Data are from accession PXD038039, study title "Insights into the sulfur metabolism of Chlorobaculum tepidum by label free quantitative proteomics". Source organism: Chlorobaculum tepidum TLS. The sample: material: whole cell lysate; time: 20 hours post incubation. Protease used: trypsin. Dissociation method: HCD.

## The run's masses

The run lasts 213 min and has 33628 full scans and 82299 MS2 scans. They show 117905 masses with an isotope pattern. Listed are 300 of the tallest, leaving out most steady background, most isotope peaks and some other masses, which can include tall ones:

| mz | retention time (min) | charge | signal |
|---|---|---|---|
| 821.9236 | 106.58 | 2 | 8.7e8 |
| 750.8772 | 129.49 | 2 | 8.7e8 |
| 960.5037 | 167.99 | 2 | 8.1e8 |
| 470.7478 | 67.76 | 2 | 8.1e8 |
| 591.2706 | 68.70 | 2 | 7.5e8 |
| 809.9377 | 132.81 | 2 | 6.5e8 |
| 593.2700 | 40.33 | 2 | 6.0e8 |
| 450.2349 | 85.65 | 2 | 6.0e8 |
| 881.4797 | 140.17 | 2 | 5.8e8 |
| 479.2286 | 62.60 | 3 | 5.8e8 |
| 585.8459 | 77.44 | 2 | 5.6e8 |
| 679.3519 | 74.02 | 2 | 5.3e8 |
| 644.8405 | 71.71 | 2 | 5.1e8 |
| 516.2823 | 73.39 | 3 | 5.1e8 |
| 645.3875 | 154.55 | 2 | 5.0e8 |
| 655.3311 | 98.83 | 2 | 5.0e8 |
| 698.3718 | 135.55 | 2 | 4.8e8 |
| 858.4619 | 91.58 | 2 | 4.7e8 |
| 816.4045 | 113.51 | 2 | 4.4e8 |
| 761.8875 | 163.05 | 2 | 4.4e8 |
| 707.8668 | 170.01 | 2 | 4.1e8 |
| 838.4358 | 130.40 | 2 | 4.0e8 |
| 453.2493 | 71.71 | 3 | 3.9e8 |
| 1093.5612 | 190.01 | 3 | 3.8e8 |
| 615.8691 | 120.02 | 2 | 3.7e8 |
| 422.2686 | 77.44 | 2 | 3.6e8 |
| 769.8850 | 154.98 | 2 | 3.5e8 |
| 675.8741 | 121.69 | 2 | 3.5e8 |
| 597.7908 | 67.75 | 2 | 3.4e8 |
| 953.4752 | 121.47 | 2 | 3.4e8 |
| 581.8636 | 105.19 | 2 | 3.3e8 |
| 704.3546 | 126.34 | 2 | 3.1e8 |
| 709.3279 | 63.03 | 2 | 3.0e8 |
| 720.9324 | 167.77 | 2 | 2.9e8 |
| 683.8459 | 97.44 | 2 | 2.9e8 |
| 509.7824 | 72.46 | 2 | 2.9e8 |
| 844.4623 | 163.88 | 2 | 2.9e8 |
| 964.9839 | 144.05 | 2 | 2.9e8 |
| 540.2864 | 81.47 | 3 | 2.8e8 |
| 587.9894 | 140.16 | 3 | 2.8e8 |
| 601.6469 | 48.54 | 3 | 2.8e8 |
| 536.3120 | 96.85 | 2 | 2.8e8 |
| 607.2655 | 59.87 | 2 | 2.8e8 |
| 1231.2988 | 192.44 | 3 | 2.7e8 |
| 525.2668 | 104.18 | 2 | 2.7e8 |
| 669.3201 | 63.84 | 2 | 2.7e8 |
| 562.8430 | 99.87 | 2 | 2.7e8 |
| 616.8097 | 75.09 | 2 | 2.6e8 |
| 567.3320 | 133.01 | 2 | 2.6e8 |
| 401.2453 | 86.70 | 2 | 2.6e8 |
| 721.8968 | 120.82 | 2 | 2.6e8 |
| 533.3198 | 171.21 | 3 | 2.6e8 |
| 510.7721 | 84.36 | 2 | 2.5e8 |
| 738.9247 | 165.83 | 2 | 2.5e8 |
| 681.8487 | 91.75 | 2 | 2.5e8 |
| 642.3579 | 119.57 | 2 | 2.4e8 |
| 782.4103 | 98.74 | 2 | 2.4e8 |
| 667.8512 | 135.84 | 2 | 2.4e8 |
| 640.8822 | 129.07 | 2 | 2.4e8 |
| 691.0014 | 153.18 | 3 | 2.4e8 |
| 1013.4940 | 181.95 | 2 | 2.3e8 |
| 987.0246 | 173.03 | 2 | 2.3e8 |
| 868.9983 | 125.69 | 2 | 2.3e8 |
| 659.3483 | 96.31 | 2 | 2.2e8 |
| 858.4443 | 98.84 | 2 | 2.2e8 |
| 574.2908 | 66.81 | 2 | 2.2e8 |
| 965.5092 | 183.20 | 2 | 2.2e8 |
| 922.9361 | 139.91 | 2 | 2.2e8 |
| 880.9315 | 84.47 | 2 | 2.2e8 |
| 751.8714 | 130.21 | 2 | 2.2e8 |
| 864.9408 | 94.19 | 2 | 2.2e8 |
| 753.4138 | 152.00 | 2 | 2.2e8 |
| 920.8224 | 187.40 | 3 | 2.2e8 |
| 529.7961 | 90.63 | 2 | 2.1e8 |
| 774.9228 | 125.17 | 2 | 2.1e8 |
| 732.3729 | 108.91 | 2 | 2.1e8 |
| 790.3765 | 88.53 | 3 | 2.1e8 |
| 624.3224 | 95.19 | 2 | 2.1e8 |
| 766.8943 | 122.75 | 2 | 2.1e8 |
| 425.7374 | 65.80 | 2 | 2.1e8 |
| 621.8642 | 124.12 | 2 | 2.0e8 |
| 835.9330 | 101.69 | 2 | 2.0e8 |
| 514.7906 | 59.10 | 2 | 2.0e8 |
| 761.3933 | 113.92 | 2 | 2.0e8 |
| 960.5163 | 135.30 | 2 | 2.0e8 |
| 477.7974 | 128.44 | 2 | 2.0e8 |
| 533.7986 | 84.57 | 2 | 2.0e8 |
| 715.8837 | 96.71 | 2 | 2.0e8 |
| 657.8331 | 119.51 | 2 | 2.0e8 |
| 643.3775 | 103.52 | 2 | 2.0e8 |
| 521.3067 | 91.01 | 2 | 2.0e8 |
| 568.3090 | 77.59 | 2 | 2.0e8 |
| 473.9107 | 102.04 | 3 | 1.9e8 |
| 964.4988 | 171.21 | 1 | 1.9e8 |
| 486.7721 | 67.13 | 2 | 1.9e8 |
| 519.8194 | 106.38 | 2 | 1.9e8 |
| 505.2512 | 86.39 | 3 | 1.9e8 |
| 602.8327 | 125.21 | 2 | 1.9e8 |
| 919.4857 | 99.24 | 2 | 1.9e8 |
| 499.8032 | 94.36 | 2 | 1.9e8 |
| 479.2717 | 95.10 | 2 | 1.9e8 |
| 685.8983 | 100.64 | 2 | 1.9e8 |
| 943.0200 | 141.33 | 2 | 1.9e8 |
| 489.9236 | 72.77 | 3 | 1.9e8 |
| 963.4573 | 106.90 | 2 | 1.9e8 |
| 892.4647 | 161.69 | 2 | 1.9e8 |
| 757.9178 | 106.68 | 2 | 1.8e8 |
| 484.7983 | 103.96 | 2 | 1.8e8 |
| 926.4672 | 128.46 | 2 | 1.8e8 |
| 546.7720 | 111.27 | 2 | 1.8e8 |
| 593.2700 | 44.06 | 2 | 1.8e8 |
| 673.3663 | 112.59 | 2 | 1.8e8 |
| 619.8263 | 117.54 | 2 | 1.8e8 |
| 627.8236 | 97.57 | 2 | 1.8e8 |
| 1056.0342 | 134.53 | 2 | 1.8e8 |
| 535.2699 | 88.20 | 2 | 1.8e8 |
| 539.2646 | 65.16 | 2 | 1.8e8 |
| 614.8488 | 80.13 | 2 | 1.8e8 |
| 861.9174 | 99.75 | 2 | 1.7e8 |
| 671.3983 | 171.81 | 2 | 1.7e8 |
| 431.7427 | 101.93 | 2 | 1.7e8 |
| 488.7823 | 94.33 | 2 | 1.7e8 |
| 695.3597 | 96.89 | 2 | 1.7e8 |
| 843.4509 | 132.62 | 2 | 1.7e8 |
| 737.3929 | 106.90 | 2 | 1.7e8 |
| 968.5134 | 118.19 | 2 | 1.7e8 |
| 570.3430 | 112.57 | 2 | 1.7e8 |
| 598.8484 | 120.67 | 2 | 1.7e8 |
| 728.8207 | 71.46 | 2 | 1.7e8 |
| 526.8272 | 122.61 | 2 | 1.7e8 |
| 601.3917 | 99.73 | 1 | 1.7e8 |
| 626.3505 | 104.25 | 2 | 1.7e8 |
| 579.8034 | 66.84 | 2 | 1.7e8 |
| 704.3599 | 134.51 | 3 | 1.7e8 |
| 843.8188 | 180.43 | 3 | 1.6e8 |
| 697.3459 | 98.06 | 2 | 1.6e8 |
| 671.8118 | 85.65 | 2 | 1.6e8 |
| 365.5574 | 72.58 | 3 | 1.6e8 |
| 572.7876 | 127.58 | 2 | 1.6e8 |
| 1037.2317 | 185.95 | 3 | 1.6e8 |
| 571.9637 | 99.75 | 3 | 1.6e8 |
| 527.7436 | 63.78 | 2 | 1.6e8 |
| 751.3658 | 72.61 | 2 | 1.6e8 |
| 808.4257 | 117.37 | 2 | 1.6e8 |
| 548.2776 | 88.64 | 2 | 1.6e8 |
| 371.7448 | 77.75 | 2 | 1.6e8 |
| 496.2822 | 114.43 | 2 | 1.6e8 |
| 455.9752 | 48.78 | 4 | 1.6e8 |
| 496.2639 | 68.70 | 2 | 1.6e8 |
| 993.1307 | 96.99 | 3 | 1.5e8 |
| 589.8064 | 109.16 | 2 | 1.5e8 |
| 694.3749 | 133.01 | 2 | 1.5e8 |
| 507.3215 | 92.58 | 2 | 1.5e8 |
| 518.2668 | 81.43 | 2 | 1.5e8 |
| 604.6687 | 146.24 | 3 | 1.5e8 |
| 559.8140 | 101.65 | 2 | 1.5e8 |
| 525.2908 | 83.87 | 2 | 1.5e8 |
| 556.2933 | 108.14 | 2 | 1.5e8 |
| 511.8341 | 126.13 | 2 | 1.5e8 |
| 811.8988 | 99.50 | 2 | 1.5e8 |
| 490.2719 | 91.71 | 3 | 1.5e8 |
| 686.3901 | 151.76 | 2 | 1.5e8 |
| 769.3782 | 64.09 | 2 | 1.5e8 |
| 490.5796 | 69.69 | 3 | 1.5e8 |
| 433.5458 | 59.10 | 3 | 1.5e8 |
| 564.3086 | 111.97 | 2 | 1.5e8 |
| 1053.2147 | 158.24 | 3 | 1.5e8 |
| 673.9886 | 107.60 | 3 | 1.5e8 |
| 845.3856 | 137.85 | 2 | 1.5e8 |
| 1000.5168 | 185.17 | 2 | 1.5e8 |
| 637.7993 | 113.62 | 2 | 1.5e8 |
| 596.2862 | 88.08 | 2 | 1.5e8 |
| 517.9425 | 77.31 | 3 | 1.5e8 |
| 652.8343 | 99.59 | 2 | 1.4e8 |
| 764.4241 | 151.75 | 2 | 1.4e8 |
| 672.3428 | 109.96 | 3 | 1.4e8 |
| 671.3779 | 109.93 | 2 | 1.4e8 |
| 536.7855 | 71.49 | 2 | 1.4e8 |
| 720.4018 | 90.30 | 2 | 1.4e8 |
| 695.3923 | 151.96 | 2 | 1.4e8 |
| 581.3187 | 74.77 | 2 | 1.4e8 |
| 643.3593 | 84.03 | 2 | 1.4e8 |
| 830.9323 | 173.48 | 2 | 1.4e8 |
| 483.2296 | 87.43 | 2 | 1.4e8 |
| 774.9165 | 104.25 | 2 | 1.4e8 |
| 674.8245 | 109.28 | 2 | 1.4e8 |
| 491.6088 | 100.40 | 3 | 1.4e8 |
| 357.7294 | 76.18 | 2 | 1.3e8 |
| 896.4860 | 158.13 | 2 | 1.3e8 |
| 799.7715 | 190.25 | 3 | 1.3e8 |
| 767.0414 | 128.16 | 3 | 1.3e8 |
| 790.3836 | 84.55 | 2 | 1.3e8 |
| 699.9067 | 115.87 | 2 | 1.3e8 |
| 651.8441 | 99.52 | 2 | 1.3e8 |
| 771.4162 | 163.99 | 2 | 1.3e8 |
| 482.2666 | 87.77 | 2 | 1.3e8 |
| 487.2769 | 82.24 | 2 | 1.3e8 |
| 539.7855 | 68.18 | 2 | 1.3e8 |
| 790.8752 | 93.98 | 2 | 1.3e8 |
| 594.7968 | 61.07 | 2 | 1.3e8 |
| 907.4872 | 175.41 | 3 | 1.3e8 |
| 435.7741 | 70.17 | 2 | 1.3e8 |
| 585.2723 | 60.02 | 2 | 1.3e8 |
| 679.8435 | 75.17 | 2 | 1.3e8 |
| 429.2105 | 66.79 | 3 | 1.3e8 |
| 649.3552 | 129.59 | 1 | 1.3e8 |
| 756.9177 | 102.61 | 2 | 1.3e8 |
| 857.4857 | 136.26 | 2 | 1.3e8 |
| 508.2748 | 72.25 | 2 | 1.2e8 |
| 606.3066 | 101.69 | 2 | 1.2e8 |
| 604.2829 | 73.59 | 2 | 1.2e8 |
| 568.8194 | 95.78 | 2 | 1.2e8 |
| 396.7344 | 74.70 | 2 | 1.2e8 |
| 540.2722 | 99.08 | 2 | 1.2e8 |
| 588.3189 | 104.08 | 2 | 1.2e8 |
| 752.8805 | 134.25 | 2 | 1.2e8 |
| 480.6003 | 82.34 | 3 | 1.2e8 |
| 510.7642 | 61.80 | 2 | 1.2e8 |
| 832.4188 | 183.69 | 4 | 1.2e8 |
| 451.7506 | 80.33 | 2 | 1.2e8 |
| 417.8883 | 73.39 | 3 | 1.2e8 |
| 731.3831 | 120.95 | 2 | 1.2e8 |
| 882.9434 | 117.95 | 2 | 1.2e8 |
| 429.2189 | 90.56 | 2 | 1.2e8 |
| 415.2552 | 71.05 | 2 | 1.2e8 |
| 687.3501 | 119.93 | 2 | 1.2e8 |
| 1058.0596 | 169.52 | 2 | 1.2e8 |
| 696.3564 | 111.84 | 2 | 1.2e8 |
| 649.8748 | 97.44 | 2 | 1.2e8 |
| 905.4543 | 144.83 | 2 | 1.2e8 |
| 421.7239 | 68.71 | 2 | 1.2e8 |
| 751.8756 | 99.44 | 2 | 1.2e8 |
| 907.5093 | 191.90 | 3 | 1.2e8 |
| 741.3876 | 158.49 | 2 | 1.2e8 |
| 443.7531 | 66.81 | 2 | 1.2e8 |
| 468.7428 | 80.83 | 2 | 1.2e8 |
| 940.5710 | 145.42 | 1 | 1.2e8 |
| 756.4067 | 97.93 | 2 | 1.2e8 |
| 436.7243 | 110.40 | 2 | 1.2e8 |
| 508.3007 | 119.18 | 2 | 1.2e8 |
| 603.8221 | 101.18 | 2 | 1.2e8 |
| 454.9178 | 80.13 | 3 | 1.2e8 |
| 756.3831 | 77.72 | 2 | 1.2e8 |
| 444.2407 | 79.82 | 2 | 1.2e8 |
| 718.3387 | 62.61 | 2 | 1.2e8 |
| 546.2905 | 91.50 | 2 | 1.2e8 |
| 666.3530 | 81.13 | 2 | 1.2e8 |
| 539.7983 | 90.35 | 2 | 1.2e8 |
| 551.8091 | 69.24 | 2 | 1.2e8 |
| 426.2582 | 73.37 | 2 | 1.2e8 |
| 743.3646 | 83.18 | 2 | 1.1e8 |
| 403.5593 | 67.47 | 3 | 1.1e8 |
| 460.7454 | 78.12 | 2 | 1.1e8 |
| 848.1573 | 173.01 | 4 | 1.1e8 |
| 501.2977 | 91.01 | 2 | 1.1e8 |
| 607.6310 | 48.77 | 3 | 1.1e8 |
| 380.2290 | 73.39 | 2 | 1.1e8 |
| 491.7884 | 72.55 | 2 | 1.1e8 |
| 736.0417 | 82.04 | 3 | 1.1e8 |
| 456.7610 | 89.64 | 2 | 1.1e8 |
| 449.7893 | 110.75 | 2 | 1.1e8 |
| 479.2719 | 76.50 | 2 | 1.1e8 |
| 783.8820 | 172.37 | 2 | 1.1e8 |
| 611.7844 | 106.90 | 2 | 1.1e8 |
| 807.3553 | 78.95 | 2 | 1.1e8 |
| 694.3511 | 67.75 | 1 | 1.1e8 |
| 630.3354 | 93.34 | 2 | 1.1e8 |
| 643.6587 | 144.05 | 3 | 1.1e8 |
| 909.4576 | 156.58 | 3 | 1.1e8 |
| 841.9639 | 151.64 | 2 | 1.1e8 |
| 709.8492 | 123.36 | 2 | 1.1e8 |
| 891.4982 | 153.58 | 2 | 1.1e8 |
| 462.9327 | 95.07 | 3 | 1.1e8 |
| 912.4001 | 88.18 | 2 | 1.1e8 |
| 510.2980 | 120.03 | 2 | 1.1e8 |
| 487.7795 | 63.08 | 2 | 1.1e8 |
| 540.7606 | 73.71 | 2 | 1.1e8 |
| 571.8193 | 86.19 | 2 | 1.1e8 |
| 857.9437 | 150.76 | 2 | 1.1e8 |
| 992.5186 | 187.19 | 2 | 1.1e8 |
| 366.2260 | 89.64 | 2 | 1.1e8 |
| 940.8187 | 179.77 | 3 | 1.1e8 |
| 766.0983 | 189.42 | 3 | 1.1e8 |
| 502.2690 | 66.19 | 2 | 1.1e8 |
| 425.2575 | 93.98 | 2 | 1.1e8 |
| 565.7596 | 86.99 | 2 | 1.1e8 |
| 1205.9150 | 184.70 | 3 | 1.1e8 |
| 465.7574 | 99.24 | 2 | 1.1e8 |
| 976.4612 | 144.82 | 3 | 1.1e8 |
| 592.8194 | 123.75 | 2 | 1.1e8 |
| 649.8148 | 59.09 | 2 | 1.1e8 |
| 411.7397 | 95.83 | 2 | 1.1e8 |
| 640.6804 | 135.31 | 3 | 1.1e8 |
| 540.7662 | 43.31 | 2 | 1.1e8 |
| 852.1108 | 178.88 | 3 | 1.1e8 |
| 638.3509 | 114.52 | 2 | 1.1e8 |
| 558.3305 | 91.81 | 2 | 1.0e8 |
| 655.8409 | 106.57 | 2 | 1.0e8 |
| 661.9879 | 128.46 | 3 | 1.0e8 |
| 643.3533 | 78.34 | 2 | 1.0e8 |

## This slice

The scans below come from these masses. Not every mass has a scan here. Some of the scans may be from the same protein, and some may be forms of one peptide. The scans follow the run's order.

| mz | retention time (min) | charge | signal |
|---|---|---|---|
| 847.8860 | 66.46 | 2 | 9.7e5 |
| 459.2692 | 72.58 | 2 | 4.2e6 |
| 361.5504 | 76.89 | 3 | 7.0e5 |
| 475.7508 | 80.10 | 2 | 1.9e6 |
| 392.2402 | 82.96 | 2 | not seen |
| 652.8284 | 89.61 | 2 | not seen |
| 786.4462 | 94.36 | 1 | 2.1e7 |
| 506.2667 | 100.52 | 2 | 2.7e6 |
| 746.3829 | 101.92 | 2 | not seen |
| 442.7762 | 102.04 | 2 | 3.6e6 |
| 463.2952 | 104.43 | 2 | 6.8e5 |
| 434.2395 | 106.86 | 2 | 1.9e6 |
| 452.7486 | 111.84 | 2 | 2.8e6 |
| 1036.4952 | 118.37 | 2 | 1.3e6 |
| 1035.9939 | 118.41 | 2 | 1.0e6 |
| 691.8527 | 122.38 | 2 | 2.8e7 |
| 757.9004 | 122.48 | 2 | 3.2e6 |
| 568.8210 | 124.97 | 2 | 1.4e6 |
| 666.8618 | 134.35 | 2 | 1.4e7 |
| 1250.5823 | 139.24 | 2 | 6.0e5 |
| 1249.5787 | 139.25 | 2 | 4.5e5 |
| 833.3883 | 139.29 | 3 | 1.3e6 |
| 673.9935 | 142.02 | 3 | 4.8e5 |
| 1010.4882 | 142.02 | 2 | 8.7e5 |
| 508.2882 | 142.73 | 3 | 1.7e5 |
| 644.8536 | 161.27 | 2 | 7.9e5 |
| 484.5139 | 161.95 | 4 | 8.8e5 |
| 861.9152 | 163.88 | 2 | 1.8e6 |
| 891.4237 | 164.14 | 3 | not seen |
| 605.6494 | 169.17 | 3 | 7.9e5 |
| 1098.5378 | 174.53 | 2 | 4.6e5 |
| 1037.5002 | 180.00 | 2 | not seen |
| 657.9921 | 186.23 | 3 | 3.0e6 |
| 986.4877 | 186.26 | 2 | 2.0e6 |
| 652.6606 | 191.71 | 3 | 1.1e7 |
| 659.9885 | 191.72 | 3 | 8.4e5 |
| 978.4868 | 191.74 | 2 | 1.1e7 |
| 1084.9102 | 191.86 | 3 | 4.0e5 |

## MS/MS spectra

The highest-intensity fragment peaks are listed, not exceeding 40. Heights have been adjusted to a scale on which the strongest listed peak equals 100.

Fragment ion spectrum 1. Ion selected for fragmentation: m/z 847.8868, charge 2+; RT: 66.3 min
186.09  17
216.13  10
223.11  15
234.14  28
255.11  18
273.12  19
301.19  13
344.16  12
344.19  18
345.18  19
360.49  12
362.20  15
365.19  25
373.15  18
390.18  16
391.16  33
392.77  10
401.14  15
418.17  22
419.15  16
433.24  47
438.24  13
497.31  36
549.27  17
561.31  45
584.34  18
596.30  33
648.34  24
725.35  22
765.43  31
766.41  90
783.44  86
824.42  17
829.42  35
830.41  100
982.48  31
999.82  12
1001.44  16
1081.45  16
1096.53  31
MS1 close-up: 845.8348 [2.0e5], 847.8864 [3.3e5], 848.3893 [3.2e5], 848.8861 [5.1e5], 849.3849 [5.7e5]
Fragment ions:
234.14 y2 +SK
362.20 y3 +Q
433.24 y4 +A
596.30 y5 +Y
725.35 y6 +E
824.42 y7 +V
982.48 y9 +GT
1096.53 y10 +N
186.09 b2 +QG
273.12 b3 +S
216.13 y2-H2O
344.19 y3-H2O
345.18 y3-NH3
255.11 b3-H2O
418.17 b4-H2O
419.15 b4-NH3
1081.45 b10-H2O
Potential peptides:
  QGSYYNGTVEYAQSK: 99%

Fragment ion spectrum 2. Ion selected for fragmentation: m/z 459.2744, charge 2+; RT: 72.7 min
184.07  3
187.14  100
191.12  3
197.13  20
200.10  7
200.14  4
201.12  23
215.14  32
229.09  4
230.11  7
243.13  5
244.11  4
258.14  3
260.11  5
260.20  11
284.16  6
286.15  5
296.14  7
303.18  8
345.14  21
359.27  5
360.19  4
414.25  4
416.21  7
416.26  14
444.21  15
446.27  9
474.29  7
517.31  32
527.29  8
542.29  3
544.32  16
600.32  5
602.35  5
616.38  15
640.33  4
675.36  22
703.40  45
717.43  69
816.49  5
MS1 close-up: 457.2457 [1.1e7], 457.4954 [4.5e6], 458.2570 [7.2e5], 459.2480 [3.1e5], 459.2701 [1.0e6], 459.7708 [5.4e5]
Fragment ions:
446.27 y4
517.31 y5 +A
616.38 y6 +V
717.43 y7 +T
816.49 y8 +V
201.12 b2 +TV
284.16 b3-H2O
258.14 int(VAS)
Potential peptides:
  TVTVASIAR: 99%
Probably co-isolated: TLTQDVIK (2+), giving b2 215.14, y2 260.20, y3 359.27, y4 474.29, y5 602.35, y6 703.40

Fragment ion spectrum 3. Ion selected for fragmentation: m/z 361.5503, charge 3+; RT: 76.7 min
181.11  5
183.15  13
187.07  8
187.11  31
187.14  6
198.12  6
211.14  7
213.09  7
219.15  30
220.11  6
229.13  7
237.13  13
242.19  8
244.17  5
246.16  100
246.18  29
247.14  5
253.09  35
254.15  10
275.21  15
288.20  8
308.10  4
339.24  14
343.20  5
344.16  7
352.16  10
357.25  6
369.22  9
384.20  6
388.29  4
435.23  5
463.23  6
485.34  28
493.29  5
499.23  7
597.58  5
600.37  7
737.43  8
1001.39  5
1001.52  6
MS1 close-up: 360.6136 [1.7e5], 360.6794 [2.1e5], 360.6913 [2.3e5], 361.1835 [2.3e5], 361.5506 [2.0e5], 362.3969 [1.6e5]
Fragment ions:
275.21 y2 +KK
388.29 y3 +L
485.34 y4 +P
600.37 y5 +D
737.43 y6 +H
369.22 y6^2
247.14 b2 +VF
219.15 a2
339.24 int(PLK)
352.16 int(VHD)
384.20 int(FVH)
463.23 int(HDPL)
499.23 int(FVHD)
Potential peptides:
  VFVHDPLKK: 99%

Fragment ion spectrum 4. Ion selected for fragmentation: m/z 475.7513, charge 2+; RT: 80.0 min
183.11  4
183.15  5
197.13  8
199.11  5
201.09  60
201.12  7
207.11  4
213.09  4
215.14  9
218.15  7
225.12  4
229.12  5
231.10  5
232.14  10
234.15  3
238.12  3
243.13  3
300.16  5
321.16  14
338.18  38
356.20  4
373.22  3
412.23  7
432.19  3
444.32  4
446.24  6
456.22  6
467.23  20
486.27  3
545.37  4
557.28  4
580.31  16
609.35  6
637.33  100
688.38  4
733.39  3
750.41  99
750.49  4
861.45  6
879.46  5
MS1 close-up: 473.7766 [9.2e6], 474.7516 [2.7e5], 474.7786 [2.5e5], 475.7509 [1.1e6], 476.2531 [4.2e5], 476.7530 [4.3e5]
Fragment ions:
338.18 y2 +YR
467.23 y3 +E
580.31 y4 +L
637.33 y5 +G
750.41 y6 +L
879.46 y7 +E
201.09 b2 +AE
321.16 y2-NH3
733.39 y6-NH3
861.45 y7-H2O
215.14 int(EL-CO)
225.12 int(EL-H2O)
243.13 int(EL)
300.16 int(ELG)
Potential peptides:
  AELGLEYR: 99%

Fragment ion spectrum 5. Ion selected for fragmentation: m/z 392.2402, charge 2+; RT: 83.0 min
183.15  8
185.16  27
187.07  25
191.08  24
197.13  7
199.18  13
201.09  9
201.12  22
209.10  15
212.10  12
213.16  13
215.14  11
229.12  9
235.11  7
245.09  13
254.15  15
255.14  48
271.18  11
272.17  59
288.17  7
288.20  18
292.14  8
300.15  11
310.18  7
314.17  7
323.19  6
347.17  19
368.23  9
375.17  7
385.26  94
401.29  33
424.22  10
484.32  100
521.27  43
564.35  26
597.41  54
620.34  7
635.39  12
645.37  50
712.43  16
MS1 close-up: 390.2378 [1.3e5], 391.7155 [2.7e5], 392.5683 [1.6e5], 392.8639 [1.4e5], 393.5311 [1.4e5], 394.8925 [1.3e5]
Fragment ions:
272.17 y2 +PR
385.26 y3 +I
484.32 y4 +V
597.41 y5 +L
712.43 y6 +D
187.07 b2 +AD
300.15 b3 +L
255.14 y2-NH3
368.23 y3-NH3
185.16 int(LV-CO)
201.12 int(DL-CO)
213.16 int(LV)
229.12 int(DL)
Potential peptides:
  ADLVIPR: 99%

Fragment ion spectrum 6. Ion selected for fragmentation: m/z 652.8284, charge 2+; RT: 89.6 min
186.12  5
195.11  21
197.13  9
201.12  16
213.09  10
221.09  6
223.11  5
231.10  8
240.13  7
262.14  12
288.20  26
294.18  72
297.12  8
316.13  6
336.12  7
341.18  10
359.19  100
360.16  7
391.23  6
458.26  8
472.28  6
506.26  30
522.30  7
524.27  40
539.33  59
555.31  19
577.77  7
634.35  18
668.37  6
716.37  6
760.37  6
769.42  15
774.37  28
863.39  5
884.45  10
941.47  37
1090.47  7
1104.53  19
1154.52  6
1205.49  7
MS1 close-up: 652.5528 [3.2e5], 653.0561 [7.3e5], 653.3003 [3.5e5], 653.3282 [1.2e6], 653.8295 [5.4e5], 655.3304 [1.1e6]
Fragment ions:
288.20 y2 +LR
539.33 y5 +PPG
668.37 y6 +E
769.42 y7 +T
884.45 y8 +D
941.47 y9 +G
1104.53 y10 +Y
201.12 b2 +SL
522.30 y5-NH3
336.12 int(YGD)
Potential peptides:
  SLYGDTEPPGLR: 99%

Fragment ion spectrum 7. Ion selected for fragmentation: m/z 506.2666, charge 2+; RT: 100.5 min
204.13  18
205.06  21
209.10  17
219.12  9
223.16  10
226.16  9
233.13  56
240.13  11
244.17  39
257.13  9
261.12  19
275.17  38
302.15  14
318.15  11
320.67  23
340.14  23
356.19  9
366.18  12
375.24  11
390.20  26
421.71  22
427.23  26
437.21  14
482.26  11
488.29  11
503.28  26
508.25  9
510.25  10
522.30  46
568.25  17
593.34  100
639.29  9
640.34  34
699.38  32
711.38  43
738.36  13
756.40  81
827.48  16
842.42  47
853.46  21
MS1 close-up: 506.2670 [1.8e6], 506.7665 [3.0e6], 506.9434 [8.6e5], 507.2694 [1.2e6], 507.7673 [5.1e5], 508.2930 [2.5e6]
Fragment ions:
375.24 y3 +SLR
522.30 y4 +F
593.34 y5 +A
756.40 y6 +Y
853.46 y7 +P
427.23 y7^2
318.15 int(GPY)
Potential peptides:
  TGPYAFSLR: 99%

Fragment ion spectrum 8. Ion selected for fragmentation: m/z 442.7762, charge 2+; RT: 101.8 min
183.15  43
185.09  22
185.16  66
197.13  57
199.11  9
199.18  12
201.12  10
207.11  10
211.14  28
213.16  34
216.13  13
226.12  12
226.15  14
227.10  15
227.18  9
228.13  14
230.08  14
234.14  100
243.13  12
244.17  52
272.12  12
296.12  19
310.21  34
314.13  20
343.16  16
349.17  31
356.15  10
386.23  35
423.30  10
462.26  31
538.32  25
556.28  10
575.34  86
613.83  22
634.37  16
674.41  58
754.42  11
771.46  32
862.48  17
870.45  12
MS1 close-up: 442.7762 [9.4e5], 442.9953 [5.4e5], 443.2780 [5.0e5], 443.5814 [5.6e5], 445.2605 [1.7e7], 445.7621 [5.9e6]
Fragment ions:
234.14 y2 +SK
349.17 y3 +D
462.26 y4 +L
575.34 y5 +L
674.41 y6 +V
771.46 y7 +P
386.23 y7^2
211.14 b2 +LP
310.21 b3 +V
423.30 b4 +L
216.13 y2-H2O
183.15 a2
185.16 int(VL-CO)
197.13 int(PV)
199.18 int(LL-CO)
213.16 int(VL)
227.18 int(LL)
538.32 int(PVLLD)
Potential peptides:
  LPVLLDSK: 99%

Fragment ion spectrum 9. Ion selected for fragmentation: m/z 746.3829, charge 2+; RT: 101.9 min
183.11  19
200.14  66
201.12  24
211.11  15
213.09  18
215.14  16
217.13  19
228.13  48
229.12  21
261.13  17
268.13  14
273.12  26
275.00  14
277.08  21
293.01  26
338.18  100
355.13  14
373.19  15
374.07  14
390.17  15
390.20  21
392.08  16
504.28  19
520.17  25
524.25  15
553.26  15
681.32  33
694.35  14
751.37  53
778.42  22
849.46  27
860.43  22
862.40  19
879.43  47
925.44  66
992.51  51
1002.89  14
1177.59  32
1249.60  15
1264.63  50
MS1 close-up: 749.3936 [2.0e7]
Fragment ions:
338.18 y2 +YR
524.25 y4 +AD
694.35 y6 +AV
751.37 y7 +G
879.43 y8 +Q
992.51 y9 +L
1177.59 y11 +GQ
1264.63 y12 +S
228.13 b2 +NL
862.40 y8-NH3
211.11 b2-NH3
200.14 a2
183.11 int(LS-H2O)
201.12 int(LS)
273.12 int(SGQ)
Potential peptides:
  NLSGQLQGAVADYR: 99%

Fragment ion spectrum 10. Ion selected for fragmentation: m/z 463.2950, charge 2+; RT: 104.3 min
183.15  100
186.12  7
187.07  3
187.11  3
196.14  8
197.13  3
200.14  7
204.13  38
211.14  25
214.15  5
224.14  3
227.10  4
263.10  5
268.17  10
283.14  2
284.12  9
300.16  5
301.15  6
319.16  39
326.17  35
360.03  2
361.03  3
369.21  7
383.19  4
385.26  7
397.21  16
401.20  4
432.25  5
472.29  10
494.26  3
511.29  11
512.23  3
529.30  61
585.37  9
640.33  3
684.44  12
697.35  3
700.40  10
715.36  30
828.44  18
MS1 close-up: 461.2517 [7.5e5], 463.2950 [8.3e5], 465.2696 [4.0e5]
Fragment ions:
385.26 y3 +PLR
472.29 y4 +S
585.37 y5 +L
684.44 y6 +V
224.14 b2-H2O
214.15 a2
Potential peptides:
  QIVLSPLR: 90%

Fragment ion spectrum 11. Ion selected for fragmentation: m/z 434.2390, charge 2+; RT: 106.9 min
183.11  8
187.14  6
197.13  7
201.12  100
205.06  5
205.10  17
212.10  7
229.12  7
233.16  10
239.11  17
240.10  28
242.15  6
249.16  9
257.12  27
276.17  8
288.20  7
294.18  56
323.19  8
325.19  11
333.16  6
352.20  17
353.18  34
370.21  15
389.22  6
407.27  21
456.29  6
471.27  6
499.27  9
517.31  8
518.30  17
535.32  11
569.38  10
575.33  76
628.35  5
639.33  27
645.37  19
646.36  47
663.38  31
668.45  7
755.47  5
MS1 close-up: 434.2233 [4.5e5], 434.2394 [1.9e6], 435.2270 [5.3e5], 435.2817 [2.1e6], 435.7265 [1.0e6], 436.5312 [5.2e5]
Fragment ions:
294.18 y2 +FK
407.27 y3 +L
535.32 y4 +Q
663.38 y5 +Q
205.10 b2 +GF
333.16 b3 +Q
276.17 y2-H2O
517.31 y4-H2O
518.30 y4-NH3
646.36 y5-NH3
370.21 int(QQL)
389.22 int(QLF)
Potential peptides:
  GFQQLFK: 99%

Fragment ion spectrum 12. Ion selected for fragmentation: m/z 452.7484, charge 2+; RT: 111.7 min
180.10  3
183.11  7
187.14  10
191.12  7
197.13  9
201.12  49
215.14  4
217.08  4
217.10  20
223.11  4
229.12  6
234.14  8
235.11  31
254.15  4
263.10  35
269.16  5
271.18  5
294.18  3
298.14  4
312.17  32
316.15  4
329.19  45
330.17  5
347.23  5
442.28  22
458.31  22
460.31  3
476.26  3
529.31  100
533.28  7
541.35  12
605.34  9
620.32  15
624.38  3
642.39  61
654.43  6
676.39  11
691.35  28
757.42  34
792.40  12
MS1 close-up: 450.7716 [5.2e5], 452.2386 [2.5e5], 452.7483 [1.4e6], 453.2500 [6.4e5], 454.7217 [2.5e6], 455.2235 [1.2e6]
Fragment ions:
329.19 y3 +PGR
442.28 y4 +L
529.31 y5 +S
642.39 y6 +I
757.42 y7 +D
263.10 b2 +FD
312.17 y3-NH3
624.38 y6-H2O
235.11 a2
183.11 int(IS-H2O)
201.12 int(IS)
229.12 int(DI)
298.14 int(DIS-H2O)
316.15 int(DIS)
Potential peptides:
  FDISLPGR: 99%

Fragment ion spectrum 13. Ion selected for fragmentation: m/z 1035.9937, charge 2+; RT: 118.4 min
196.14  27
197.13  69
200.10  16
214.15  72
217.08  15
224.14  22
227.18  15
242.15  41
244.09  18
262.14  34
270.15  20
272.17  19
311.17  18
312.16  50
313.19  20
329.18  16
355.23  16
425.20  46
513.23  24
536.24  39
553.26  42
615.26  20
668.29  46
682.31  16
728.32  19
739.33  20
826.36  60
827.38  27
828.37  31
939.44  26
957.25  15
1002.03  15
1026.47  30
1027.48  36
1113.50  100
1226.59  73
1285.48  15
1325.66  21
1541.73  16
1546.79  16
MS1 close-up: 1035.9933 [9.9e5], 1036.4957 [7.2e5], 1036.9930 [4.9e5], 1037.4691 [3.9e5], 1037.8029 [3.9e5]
Fragment ions:
262.14 y2 +DK
425.20 y3 +Y
553.26 y4 +Q
668.29 y5 +D
739.33 y6 +A
826.36 y7 +S
939.44 y8 +L
1026.47 y9 +S
1113.50 y10 +S
1226.59 y11 +L
1325.66 y12 +V
242.15 b2 +QL
329.18 b3 +S
536.24 y4-NH3
224.14 b2-H2O
311.17 b3-H2O
312.16 b3-NH3
513.23 b5-H2O
615.26 b6-NH3
728.32 b7-H2O
828.37 b8-NH3
214.15 a2
1027.48 prec-NH3^2
217.08 int(DT)
244.09 int(DQ)
Potential peptides:
  QLSSDTNVLSSLSADQYDK: 99%

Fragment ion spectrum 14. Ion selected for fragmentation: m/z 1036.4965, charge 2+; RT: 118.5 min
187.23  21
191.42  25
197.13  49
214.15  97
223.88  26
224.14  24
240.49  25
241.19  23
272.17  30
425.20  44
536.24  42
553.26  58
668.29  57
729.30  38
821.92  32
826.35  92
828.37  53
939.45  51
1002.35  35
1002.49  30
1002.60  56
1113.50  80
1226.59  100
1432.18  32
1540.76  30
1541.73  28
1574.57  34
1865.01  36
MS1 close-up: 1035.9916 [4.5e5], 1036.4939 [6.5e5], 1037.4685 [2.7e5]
Fragment ions:
425.20 y3 +YDK
553.26 y4 +Q
668.29 y5 +D
826.35 y7 +SA
939.45 y8 +L
1113.50 y10 +SS
1226.59 y11 +L
1540.76 y14 +TNV
536.24 y4-NH3
224.14 b2-H2O
729.30 b7-NH3
828.37 b8-NH3
214.15 a2
Potential peptides:
  QLSSDTNVLSSLSADQYDK selected as M+1: 85%

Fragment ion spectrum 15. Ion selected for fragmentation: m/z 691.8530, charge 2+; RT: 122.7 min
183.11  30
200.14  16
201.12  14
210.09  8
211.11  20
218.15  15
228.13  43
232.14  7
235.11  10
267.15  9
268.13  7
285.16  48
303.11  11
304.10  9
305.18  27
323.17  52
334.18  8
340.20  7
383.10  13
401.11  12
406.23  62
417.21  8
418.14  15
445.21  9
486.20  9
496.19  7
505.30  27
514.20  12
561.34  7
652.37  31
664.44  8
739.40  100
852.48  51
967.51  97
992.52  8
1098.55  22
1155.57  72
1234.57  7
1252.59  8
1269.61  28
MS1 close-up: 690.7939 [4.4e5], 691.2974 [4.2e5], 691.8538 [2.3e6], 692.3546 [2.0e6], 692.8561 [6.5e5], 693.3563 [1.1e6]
Fragment ions:
218.15 y2 +AK
305.18 y3 +S
406.23 y4 +T
505.30 y5 +V
652.37 y6 +F
739.40 y7 +S
852.48 y8 +I
967.51 y9 +D
1098.55 y10 +M
1155.57 y11 +G
1269.61 y12 +N
228.13 b2 +IN
285.16 b3 +G
201.12 y2-NH3
1252.59 y12-NH3
211.11 b2-NH3
267.15 b3-H2O
268.13 b3-NH3
514.20 b5-NH3
200.14 a2
235.11 int(SF)
303.11 int(NGM)
304.10 int(GMD)
334.18 int(SFV)
418.14 int(NGMD)
Potential peptides:
  INGMDISFVTSAK: 99%

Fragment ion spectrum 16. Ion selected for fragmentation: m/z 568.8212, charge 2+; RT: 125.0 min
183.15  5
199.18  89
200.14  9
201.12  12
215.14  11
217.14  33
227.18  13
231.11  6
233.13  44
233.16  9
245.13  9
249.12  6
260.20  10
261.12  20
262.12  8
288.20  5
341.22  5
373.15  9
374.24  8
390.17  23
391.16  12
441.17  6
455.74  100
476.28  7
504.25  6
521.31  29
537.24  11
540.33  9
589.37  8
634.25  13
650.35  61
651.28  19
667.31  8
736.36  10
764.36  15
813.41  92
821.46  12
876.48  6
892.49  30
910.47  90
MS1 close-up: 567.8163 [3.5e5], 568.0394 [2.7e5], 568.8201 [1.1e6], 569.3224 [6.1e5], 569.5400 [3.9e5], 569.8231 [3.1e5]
Fragment ions:
260.20 y2 +IK
374.24 y3 +N
521.31 y4 +F
650.35 y5 +E
813.41 y6 +Y
910.47 y7 +P
455.74 y7^2
227.18 b2 +LI
199.18 a2
233.13 int(PY-CO)
261.12 int(PY)
262.12 int(FN)
373.15 int(EFN-H2O)
390.17 int(PYE)
391.16 int(EFN)
504.25 int(EFNI)
537.24 int(PYEF)
651.28 int(PYEFN)
764.36 int(PYEFNI)
Potential peptides:
  LIPYEFNIK: 99%

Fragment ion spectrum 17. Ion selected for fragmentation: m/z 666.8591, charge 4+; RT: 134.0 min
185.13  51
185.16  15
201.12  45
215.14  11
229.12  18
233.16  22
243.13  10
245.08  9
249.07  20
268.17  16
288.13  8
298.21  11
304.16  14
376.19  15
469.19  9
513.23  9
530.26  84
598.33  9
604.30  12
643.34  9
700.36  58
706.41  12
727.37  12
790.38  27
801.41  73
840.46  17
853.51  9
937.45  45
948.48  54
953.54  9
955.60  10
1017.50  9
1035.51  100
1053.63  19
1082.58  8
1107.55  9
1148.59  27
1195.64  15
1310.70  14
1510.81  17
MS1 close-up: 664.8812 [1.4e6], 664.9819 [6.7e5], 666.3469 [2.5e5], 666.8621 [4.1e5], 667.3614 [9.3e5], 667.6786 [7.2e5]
Fragment ions: no assignments
Potential peptides: unassigned
Part of the spectrum fits: ALLSFTGIPEER (2+), giving b2 185.13, b3 298.21, y2 304.16, y4 530.26, y5 643.34, y6 700.36, y7 801.41, y8 948.48, y9 1035.51, y10 1148.59

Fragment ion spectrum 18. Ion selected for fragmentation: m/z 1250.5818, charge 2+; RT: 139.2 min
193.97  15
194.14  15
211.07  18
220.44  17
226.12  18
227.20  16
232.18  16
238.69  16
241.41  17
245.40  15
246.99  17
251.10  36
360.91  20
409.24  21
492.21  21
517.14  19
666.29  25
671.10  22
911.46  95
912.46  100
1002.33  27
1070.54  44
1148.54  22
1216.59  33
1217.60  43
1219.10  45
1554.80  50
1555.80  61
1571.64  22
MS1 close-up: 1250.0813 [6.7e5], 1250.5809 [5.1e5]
Fragment ions:
409.24 y3 +YVK
911.46 y7
1216.59 y10 +FGT
1554.80 y13 +PQI
251.10 b2 +SY
666.29 int(PYNQY)
912.46 y7+i
1217.60 y10+i
1555.80 y13+i
Potential peptides:
  SYAGFTDSDPQIFGTPYNQYVK selected as M+2: 60%

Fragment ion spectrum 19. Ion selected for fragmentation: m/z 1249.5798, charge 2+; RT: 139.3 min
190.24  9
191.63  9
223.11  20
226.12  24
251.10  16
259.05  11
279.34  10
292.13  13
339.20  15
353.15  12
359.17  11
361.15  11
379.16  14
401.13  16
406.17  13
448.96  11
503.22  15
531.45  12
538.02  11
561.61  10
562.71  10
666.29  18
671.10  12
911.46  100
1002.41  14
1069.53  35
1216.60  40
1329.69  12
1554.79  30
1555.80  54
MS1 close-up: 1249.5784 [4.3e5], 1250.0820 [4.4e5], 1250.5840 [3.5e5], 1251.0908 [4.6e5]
Fragment ions:
911.46 y7
1069.53 y9 +GT
1216.60 y10 +F
1329.69 y11 +I
1554.79 y13 +PQ
251.10 b2 +SY
379.16 b4 +AG
361.15 b4-H2O
223.11 a2
226.12 int(PQ)
292.13 int(QY)
339.20 int(PQI)
406.17 int(YNQ)
503.22 int(PYNQ)
666.29 int(PYNQY)
1555.80 y13+i
Potential peptides:
  SYAGFTDSDPQIFGTPYNQYVK: 90%

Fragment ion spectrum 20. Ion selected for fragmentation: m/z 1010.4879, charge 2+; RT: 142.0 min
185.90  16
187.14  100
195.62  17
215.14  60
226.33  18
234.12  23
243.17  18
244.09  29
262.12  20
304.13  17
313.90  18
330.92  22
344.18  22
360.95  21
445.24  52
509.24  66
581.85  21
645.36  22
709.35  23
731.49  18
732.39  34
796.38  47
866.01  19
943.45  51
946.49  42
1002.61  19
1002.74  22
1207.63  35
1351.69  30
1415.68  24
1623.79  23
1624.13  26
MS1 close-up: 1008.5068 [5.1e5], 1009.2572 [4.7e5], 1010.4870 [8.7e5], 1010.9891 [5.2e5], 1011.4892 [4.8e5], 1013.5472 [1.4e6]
Fragment ions:
509.24 y4
709.35 y6 +SI
796.38 y7 +S
943.45 y8 +F
1415.68 y13
215.14 b2 +TL
344.18 b3 +E
445.24 y4-CH4SO
645.36 y6-CH4SO
732.39 y7-CH4SO
1207.63 y11-CH4SO
1351.69 y13-CH4SO
187.14 a2
234.12 int(NF-CO)
244.09 int(EN)
262.12 int(NF)
Potential peptides:
  TLENFGSTNLFSSISM(ox)QK: 90%

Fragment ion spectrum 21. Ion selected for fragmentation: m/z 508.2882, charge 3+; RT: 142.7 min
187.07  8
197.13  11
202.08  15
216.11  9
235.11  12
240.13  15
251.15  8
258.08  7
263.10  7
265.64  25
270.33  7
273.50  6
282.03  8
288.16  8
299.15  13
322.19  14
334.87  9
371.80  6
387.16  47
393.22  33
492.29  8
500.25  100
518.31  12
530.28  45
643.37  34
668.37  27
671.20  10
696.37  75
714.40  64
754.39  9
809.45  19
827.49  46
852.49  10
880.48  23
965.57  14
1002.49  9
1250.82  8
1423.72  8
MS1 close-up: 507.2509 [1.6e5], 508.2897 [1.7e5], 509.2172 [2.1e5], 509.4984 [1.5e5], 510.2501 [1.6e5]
Fragment ions:
393.22 y3 +FAR
530.28 y4 +H
265.64 y4^2
643.37 y5 +L
322.19 y5^2
714.40 y6 +A
827.49 y7 +L
387.16 b3 +RDD
500.25 b4 +I
299.15 b5^2 +P
696.37 b6 +V
809.45 b7 +L
880.48 b8 +A
668.37 a6
852.49 a8
197.13 int(PV)
251.15 int(LH)
Potential peptides:
  RDDIPVLALHFAR: 99%

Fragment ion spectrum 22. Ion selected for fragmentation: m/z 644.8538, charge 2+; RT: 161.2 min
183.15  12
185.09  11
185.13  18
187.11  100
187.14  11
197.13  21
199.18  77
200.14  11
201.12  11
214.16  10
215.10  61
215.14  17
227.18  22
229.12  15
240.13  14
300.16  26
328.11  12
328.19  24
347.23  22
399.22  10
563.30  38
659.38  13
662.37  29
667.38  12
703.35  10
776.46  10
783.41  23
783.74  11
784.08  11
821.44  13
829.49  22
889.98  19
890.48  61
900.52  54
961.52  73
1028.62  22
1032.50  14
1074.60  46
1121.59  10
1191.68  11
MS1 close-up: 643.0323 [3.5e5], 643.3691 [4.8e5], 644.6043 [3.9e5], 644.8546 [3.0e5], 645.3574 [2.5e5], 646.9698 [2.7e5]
Fragment ions:
347.23 y3 +SLK
563.30 y5 +TD
662.37 y6 +V
890.48 y8 +DL
961.52 y9 +A
1074.60 y10 +L
215.10 b2 +DV
328.19 b3 +L
399.22 b4 +A
187.11 a2
185.13 int(LA)
201.12 int(VT)
229.12 int(DL)
300.16 int(LAD)
Potential peptides:
  DVLADLVTDSLK: 99%

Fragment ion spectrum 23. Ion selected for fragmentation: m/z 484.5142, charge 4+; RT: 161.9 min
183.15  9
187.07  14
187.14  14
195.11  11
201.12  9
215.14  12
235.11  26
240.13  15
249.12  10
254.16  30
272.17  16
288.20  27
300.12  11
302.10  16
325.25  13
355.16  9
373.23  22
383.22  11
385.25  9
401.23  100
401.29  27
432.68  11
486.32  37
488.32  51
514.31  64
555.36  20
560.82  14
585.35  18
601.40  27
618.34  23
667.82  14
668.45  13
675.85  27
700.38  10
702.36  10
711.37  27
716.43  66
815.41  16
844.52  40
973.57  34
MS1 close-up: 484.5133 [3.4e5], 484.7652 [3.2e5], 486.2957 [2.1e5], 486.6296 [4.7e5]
Fragment ions:
288.20 y2 +IR
401.29 y3 +L
488.32 y4 +S
601.40 y5 +I
716.43 y6 +D
844.52 y7 +K
973.57 y8 +E
560.82 y9^2 +F
618.34 y10^2 +D
675.85 y11^2 +D
711.37 y12^2 +A
254.16 b2 +RP
401.23 b3 +F
514.31 b4 +I
585.35 b5 +A
700.38 b6 +D
815.41 b7 +D
667.82 b11^2
702.36 y12-H2O^2
383.22 b3-H2O
373.23 a3
486.32 a4
187.07 int(AD)
201.12 int(IS)
302.10 int(ADD)
Potential peptides:
  RPFIADDFEKDISLIR: 99%

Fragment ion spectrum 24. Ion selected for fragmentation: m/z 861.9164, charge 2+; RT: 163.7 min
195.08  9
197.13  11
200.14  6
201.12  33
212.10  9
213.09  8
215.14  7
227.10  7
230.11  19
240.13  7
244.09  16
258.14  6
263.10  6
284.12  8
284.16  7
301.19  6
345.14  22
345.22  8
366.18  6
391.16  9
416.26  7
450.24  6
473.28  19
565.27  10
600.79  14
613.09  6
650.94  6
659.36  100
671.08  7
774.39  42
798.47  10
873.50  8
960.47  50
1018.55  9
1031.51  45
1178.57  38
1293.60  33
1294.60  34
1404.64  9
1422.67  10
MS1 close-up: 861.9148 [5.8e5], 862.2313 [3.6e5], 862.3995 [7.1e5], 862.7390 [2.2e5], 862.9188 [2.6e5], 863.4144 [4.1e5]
Fragment ions:
345.22 y3 +GLR
416.26 y4 +A
473.28 y5 +G
659.36 y6 +W
774.39 y7 +D
960.47 y8 +W
1031.51 y9 +A
1178.57 y10 +F
1293.60 y11 +D
201.12 b2 +SL
1404.64 y12-NH3
284.16 b3-H2O
197.13 int(LT-H2O)
212.10 int(TQ-H2O)
215.14 int(LT)
230.11 int(TQ)
244.09 int(QD)
263.10 int(DF)
345.14 int(TQD)
391.16 int(QDF)
1294.60 y11+i
Potential peptides:
  SLTQDFAWDWGAGLR: 99%

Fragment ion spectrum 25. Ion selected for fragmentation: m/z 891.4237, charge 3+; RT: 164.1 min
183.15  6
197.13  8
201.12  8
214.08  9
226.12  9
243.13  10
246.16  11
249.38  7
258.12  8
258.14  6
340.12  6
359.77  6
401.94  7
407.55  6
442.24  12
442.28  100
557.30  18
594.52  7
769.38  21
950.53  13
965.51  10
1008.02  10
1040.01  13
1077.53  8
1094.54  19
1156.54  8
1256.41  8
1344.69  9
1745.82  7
Fragment ions:
246.16 y2 +AR
442.28 y4 +PV
557.30 y5 +D
769.38 y7 +PD
1040.01 y18^2
965.51 y9-CH4SO
1094.54 y10-CH4SO
1344.69 y12-CH4SO
1008.02 y18-CH4SO^2
197.13 int(PV)
243.13 int(LE)
Potential peptides:
  GSGSSFAPFSPLEHLEM(ox)LPDDPVAR: 60%

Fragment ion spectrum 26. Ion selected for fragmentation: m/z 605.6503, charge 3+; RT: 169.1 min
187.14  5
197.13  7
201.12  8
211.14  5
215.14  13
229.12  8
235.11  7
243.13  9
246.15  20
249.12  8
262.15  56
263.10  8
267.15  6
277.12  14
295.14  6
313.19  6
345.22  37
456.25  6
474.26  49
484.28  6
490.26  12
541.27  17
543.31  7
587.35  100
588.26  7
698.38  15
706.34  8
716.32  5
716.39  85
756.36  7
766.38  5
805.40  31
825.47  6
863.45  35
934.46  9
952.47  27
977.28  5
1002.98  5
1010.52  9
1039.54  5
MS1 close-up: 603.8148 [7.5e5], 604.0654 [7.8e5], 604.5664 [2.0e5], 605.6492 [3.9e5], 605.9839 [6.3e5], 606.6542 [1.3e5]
Fragment ions:
246.15 y2 +AR
345.22 y3 +V
474.26 y4 +E
587.35 y5 +L
716.39 y6 +E
863.45 y7 +F
1010.52 y8 +F
543.31 b5
805.40 b7 +FD
952.47 b8 +F
456.25 y4-H2O
698.38 y6-H2O
934.46 b8-H2O
541.27 b9-H2O^2
201.12 int(LD-CO)
215.14 int(EL-CO)
229.12 int(LD)
235.11 int(DF-CO)
243.13 int(EL)
249.12 int(FE-CO)
263.10 int(DF)
267.15 int(FF-CO)
277.12 int(FE)
295.14 int(FF)
Potential peptides:
  VSKLDFDFFELEVAR: 99%
Probably co-isolated: VRLDIVEGETLGTGLIESLHDR (4+), giving b4 484.28, y6 756.36, b7 825.47, y9 1039.54

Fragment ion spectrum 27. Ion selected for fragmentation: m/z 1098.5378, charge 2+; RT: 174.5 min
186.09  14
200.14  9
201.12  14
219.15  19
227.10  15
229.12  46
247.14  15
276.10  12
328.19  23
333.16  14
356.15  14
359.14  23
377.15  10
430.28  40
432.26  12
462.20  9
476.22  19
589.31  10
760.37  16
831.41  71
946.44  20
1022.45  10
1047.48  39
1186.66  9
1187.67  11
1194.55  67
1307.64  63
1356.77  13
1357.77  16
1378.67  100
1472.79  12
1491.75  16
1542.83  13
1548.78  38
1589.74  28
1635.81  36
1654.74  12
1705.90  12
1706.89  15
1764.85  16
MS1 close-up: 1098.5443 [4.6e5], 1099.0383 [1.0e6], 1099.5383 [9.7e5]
Fragment ions:
476.22 y3 +WDR
589.31 y4 +I
760.37 y6 +GN
831.41 y7 +A
946.44 y8 +D
1047.48 y9 +T
1194.55 y10 +F
1307.64 y11 +L
1378.67 y12 +A
1491.75 y13 +I
1548.78 y14 +G
1635.81 y15 +S
1764.85 y16 +E
247.14 b2 +VF
219.15 a2
186.09 int(GQ)
333.16 int(FGQ)
462.20 int(FGQE)
Potential peptides:
  VFGQESGIALFTDAGNIWDR: 99%

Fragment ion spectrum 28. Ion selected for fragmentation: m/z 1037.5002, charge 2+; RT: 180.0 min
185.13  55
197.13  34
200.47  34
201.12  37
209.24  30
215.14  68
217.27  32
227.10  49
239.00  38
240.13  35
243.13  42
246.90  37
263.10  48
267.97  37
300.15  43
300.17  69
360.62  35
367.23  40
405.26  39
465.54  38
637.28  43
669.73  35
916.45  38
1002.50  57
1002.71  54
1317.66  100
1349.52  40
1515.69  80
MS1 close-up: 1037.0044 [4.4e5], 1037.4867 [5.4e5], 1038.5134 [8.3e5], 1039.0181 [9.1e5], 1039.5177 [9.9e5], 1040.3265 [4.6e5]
Fragment ions: no assignments
Potential peptides: unassigned

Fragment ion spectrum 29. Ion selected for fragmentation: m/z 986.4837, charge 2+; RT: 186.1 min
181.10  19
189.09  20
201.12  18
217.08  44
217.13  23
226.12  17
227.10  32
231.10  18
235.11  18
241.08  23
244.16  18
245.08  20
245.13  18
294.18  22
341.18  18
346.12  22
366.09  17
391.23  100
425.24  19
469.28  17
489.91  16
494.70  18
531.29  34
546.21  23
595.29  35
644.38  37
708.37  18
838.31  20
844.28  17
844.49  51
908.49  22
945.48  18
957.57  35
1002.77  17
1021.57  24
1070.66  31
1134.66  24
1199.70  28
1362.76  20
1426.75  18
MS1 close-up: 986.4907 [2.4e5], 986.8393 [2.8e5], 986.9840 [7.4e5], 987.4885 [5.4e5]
Fragment ions:
294.18 y2 +FK
391.23 y3 +P
595.29 y5 +GM(ox)
708.37 y6 +L
908.49 y8 +SL
1021.57 y9 +L
1134.66 y10 +L
1426.75 y12 +YE
217.08 b2 +TD
346.12 b3 +E
546.21 b5 +EA
838.31 b7 +YE
531.29 y5-CH4SO
644.38 y6-CH4SO
844.49 y8-CH4SO
957.57 y9-CH4SO
1070.66 y10-CH4SO
1199.70 y11-CH4SO
1362.76 y12-CH4SO
189.09 a2
Potential peptides:
  TDEEAYELLSLLGM(ox)PFK: 99%

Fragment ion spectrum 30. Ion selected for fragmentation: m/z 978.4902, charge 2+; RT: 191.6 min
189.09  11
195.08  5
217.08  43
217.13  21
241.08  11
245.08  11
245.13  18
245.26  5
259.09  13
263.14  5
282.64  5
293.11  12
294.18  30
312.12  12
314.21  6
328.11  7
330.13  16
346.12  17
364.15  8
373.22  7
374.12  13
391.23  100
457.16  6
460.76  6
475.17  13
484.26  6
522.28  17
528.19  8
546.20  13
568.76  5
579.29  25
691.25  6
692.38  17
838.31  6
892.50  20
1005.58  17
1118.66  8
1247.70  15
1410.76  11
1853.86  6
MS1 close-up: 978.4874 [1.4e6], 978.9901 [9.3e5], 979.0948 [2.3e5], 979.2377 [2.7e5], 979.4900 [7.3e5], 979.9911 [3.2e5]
Compared with scan 29, the neutral mass is about 15.99 Da lighter. Shared peaks include that scan's b2, b3, b5, b7, y2 and y3. Moved by the same mass: scan 29's y5 to 579.29, y6 to 692.38, y8 to 892.50, y9 to 1005.58, y10 to 1118.66.
Fragment ions:
294.18 y2 +FK
391.23 y3 +P
522.28 y4 +M
579.29 y5 +G
692.38 y6 +L
892.50 y8 +SL
1005.58 y9 +L
1118.66 y10 +L
1247.70 y11 +E
1410.76 y12 +Y
217.08 b2 +TD
346.12 b3 +E
475.17 b4 +E
546.20 b5 +A
838.31 b7 +YE
373.22 y3-H2O
328.11 b3-H2O
457.16 b4-H2O
528.19 b5-H2O
691.25 b6-H2O
189.09 a2
217.13 int(PF-CO)
241.08 int(EE-H2O)
245.08 int(DE)
245.13 int(PF)
259.09 int(EE)
293.11 int(YE)
312.12 int(EEA-H2O)
314.21 int(LLS)
330.13 int(EEA)
364.15 int(EAY)
374.12 int(DEE)
Potential peptides:
  TDEEAYELLSLLGMPFK: 99%

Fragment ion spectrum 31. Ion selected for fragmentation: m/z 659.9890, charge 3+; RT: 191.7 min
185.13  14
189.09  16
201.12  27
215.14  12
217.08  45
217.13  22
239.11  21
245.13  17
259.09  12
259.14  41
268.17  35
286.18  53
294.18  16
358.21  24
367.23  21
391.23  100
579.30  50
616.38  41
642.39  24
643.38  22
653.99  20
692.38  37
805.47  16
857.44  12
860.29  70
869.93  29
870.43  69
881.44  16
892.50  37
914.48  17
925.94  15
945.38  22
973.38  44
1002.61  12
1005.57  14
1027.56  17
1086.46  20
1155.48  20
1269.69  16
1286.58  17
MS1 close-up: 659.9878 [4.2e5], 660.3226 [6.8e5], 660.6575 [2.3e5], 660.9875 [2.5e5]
Against scan 30, the neutral mass is about 21.98 Da heavier. The peaks in common include that scan's b2, y2, y3, y5, y6, y8 and y9. Shifted by that mass: scan 30's b7 to 860.29, y11 to 1269.69.
Fragment ions:
294.18 y2 +FK
391.23 y3 +P
579.30 y5 +GM
692.38 y6 +L
805.47 y7 +L
892.50 y8 +S
1005.57 y9 +L
1269.69 y11 +E(na)L
881.44 y15^2
217.08 b2 +TD
860.29 b7
973.38 b8 +L
1086.46 b9 +L
1286.58 b11 +SL
1155.48 b10-H2O
189.09 a2
945.38 a8
653.99 prec-H2O^3
201.12 int(LS)
217.13 int(PF-CO)
245.13 int(PF)
259.09 int(EE)
Potential peptides:
  TDEEAYELLSLLGMPFK plus a sodium ion in place of a proton (+21.982 Da), site not determined: 90%

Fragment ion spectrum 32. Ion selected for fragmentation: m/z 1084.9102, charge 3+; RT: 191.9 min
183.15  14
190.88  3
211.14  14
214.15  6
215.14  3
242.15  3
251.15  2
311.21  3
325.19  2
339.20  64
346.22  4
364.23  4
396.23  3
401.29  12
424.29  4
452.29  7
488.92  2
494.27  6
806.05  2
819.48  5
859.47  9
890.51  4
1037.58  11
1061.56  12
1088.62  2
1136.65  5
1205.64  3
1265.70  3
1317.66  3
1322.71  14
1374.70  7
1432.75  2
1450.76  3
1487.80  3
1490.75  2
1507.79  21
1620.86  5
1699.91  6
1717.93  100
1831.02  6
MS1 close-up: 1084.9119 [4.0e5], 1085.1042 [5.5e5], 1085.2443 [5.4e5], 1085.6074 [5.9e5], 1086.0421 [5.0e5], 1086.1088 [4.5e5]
Fragment ions:
494.27 y4
1061.56 y9
1374.70 y12 +GQQ
1487.80 y13 +L
251.15 b2 +HL
364.23 b3 +I
1088.62 b9
346.22 b3-H2O
Potential peptides:
  HLIPLNITWFGQATTALGQQPELLDTFAR selected as M+1: 80%
  HLIPLNITWFGQ(deam)ATTALGQQPELLDTFAR: 5%
The 1 Da shift has two readings: isotope or deamidation.

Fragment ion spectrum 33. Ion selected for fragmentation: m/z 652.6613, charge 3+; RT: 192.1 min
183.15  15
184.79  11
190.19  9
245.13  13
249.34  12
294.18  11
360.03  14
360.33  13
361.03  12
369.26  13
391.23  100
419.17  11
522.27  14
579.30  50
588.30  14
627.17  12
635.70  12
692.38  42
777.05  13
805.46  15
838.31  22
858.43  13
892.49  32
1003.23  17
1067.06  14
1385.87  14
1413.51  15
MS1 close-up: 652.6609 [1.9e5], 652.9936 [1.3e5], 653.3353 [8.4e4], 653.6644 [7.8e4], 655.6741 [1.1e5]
Same neutral mass as scan 30, at another charge. Shared peaks include that scan's b7, y2, y3, y4, y5, y6 and y8.
Fragment ions:
294.18 y2 +FK
391.23 y3 +P
522.27 y4 +M
579.30 y5 +G
692.38 y6 +L
805.46 y7 +L
892.49 y8 +S
838.31 b7
245.13 int(PF)
Potential peptides:
  TDEEAYELLSLLGMPFK: 99%

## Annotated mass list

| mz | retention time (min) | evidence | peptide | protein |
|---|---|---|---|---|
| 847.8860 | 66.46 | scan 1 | QGSYYNGTVEYAQSK | POTRA domain-containing protein (Q8KBW3) |
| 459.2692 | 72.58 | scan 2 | TVTVASIAR | Sigma-54-dependent transcriptional regulator (Q8KG60) |
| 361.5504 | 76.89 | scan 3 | VFVHDPLKK | POTRA domain-containing protein (Q8KBW3) |
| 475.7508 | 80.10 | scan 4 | AELGLEYR | POTRA domain-containing protein (Q8KBW3) |
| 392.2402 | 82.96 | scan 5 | ADLVIPR | POTRA domain-containing protein (Q8KBW3) |
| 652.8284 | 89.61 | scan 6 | SLYGDTEPPGLR | BchE/P-methylase family protein (Q8KG96) |
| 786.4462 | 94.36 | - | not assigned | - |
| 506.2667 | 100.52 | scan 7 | TGPYAFSLR | POTRA domain-containing protein (Q8KBW3) |
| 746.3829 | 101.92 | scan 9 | NLSGQLQGAVADYR | TPR domain protein (Q8KAT0) |
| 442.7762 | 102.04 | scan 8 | LPVLLDSK | POTRA domain-containing protein (Q8KBW3) |
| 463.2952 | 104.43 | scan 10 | QIVLSPLR | Sigma-54-dependent transcriptional regulator (Q8KG60) |
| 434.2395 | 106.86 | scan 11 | GFQQLFK | POTRA domain-containing protein (Q8KBW3) |
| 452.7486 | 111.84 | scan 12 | FDISLPGR | POTRA domain-containing protein (Q8KBW3) |
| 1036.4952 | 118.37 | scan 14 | QLSSDTNVLSSLSADQYDK selected as M+1 | POTRA domain-containing protein (Q8KBW3) |
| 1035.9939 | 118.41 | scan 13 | QLSSDTNVLSSLSADQYDK | POTRA domain-containing protein (Q8KBW3) |
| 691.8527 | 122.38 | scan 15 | INGMDISFVTSAK | rplE |
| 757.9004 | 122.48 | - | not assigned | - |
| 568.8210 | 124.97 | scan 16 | LIPYEFNIK | POTRA domain-containing protein (Q8KBW3) |
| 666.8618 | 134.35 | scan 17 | not assigned | - |
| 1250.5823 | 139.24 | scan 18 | SYAGFTDSDPQIFGTPYNQYVK selected as M+2 (uncertain) | POTRA domain-containing protein (Q8KBW3), if the peptide is right |
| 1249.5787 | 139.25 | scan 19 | SYAGFTDSDPQIFGTPYNQYVK | POTRA domain-containing protein (Q8KBW3) |
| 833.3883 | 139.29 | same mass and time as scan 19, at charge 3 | SYAGFTDSDPQIFGTPYNQYVK | POTRA domain-containing protein (Q8KBW3) |
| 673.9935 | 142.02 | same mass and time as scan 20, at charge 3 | TLENFGSTNLFSSISM(ox)QK | POTRA domain-containing protein (Q8KBW3) |
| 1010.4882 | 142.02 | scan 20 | TLENFGSTNLFSSISM(ox)QK | POTRA domain-containing protein (Q8KBW3) |
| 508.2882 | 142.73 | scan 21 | RDDIPVLALHFAR | Sigma-54-dependent transcriptional regulator (Q8KG60) |
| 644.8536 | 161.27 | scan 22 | DVLADLVTDSLK | BchE/P-methylase family protein (Q8KG96) |
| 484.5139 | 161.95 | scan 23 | RPFIADDFEKDISLIR | POTRA domain-containing protein (Q8KBW3) |
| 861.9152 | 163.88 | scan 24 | SLTQDFAWDWGAGLR | POTRA domain-containing protein (Q8KBW3) |
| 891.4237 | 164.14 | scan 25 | GSGSSFAPFSPLEHLEM(ox)LPDDPVAR (uncertain) | Sigma-54-dependent transcriptional regulator (Q8KG60), if the peptide is right |
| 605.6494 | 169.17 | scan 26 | VSKLDFDFFELEVAR | POTRA domain-containing protein (Q8KBW3) |
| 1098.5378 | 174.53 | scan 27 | VFGQESGIALFTDAGNIWDR | POTRA domain-containing protein (Q8KBW3) |
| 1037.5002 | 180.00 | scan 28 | not assigned | - |
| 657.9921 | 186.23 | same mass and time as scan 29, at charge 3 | TDEEAYELLSLLGM(ox)PFK | rplE |
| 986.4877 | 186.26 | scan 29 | TDEEAYELLSLLGM(ox)PFK | rplE |
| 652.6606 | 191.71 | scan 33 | TDEEAYELLSLLGMPFK | rplE |
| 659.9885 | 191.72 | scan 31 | TDEEAYELLSLLGMPFK plus a sodium ion in place of a proton (+21.982 Da), site not determined | rplE |
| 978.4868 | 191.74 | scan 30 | TDEEAYELLSLLGMPFK | rplE |
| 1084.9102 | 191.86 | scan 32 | HLIPLNITWFGQATTALGQQPELLDTFAR selected as M+1 (uncertain) | BchE/P-methylase family protein (Q8KG96) |

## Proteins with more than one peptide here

- Scans 1, 3, 4, 5, 7, 8, 11, 12, 13, 14, 16, 19, 20, 23, 24, 26 and 27: 16 peptides of POTRA domain-containing protein (CT1669, Q8KBW3). These scans cover residues 84-99, 213-220, 228-236, 285-302, 366-400, 404-426, 441-455, 461-467, 545-566, 642-649 and 655-698 of its 743 residues. Scan 18 may belong here too.
- Scans 2, 10 and 21: 3 peptides of Sigma-54-dependent transcriptional regulator (CT0108, Q8KG60). These scans cover residues 114-122, 145-152 and 579-591 of its 723 residues. Scan 25 may belong here too.
- Scans 6, 22 and 32: 3 peptides of BchE/P-methylase family protein (CT0072, Q8KG96). These scans cover residues 23-34, 147-158 and 257-285 of its 473 residues.
- Scans 15, 29, 30, 31 and 33: 2 peptides of Large ribosomal subunit protein uL5 (rplE, Q8KAI4). These scans cover residues 150-179 of its 183 residues.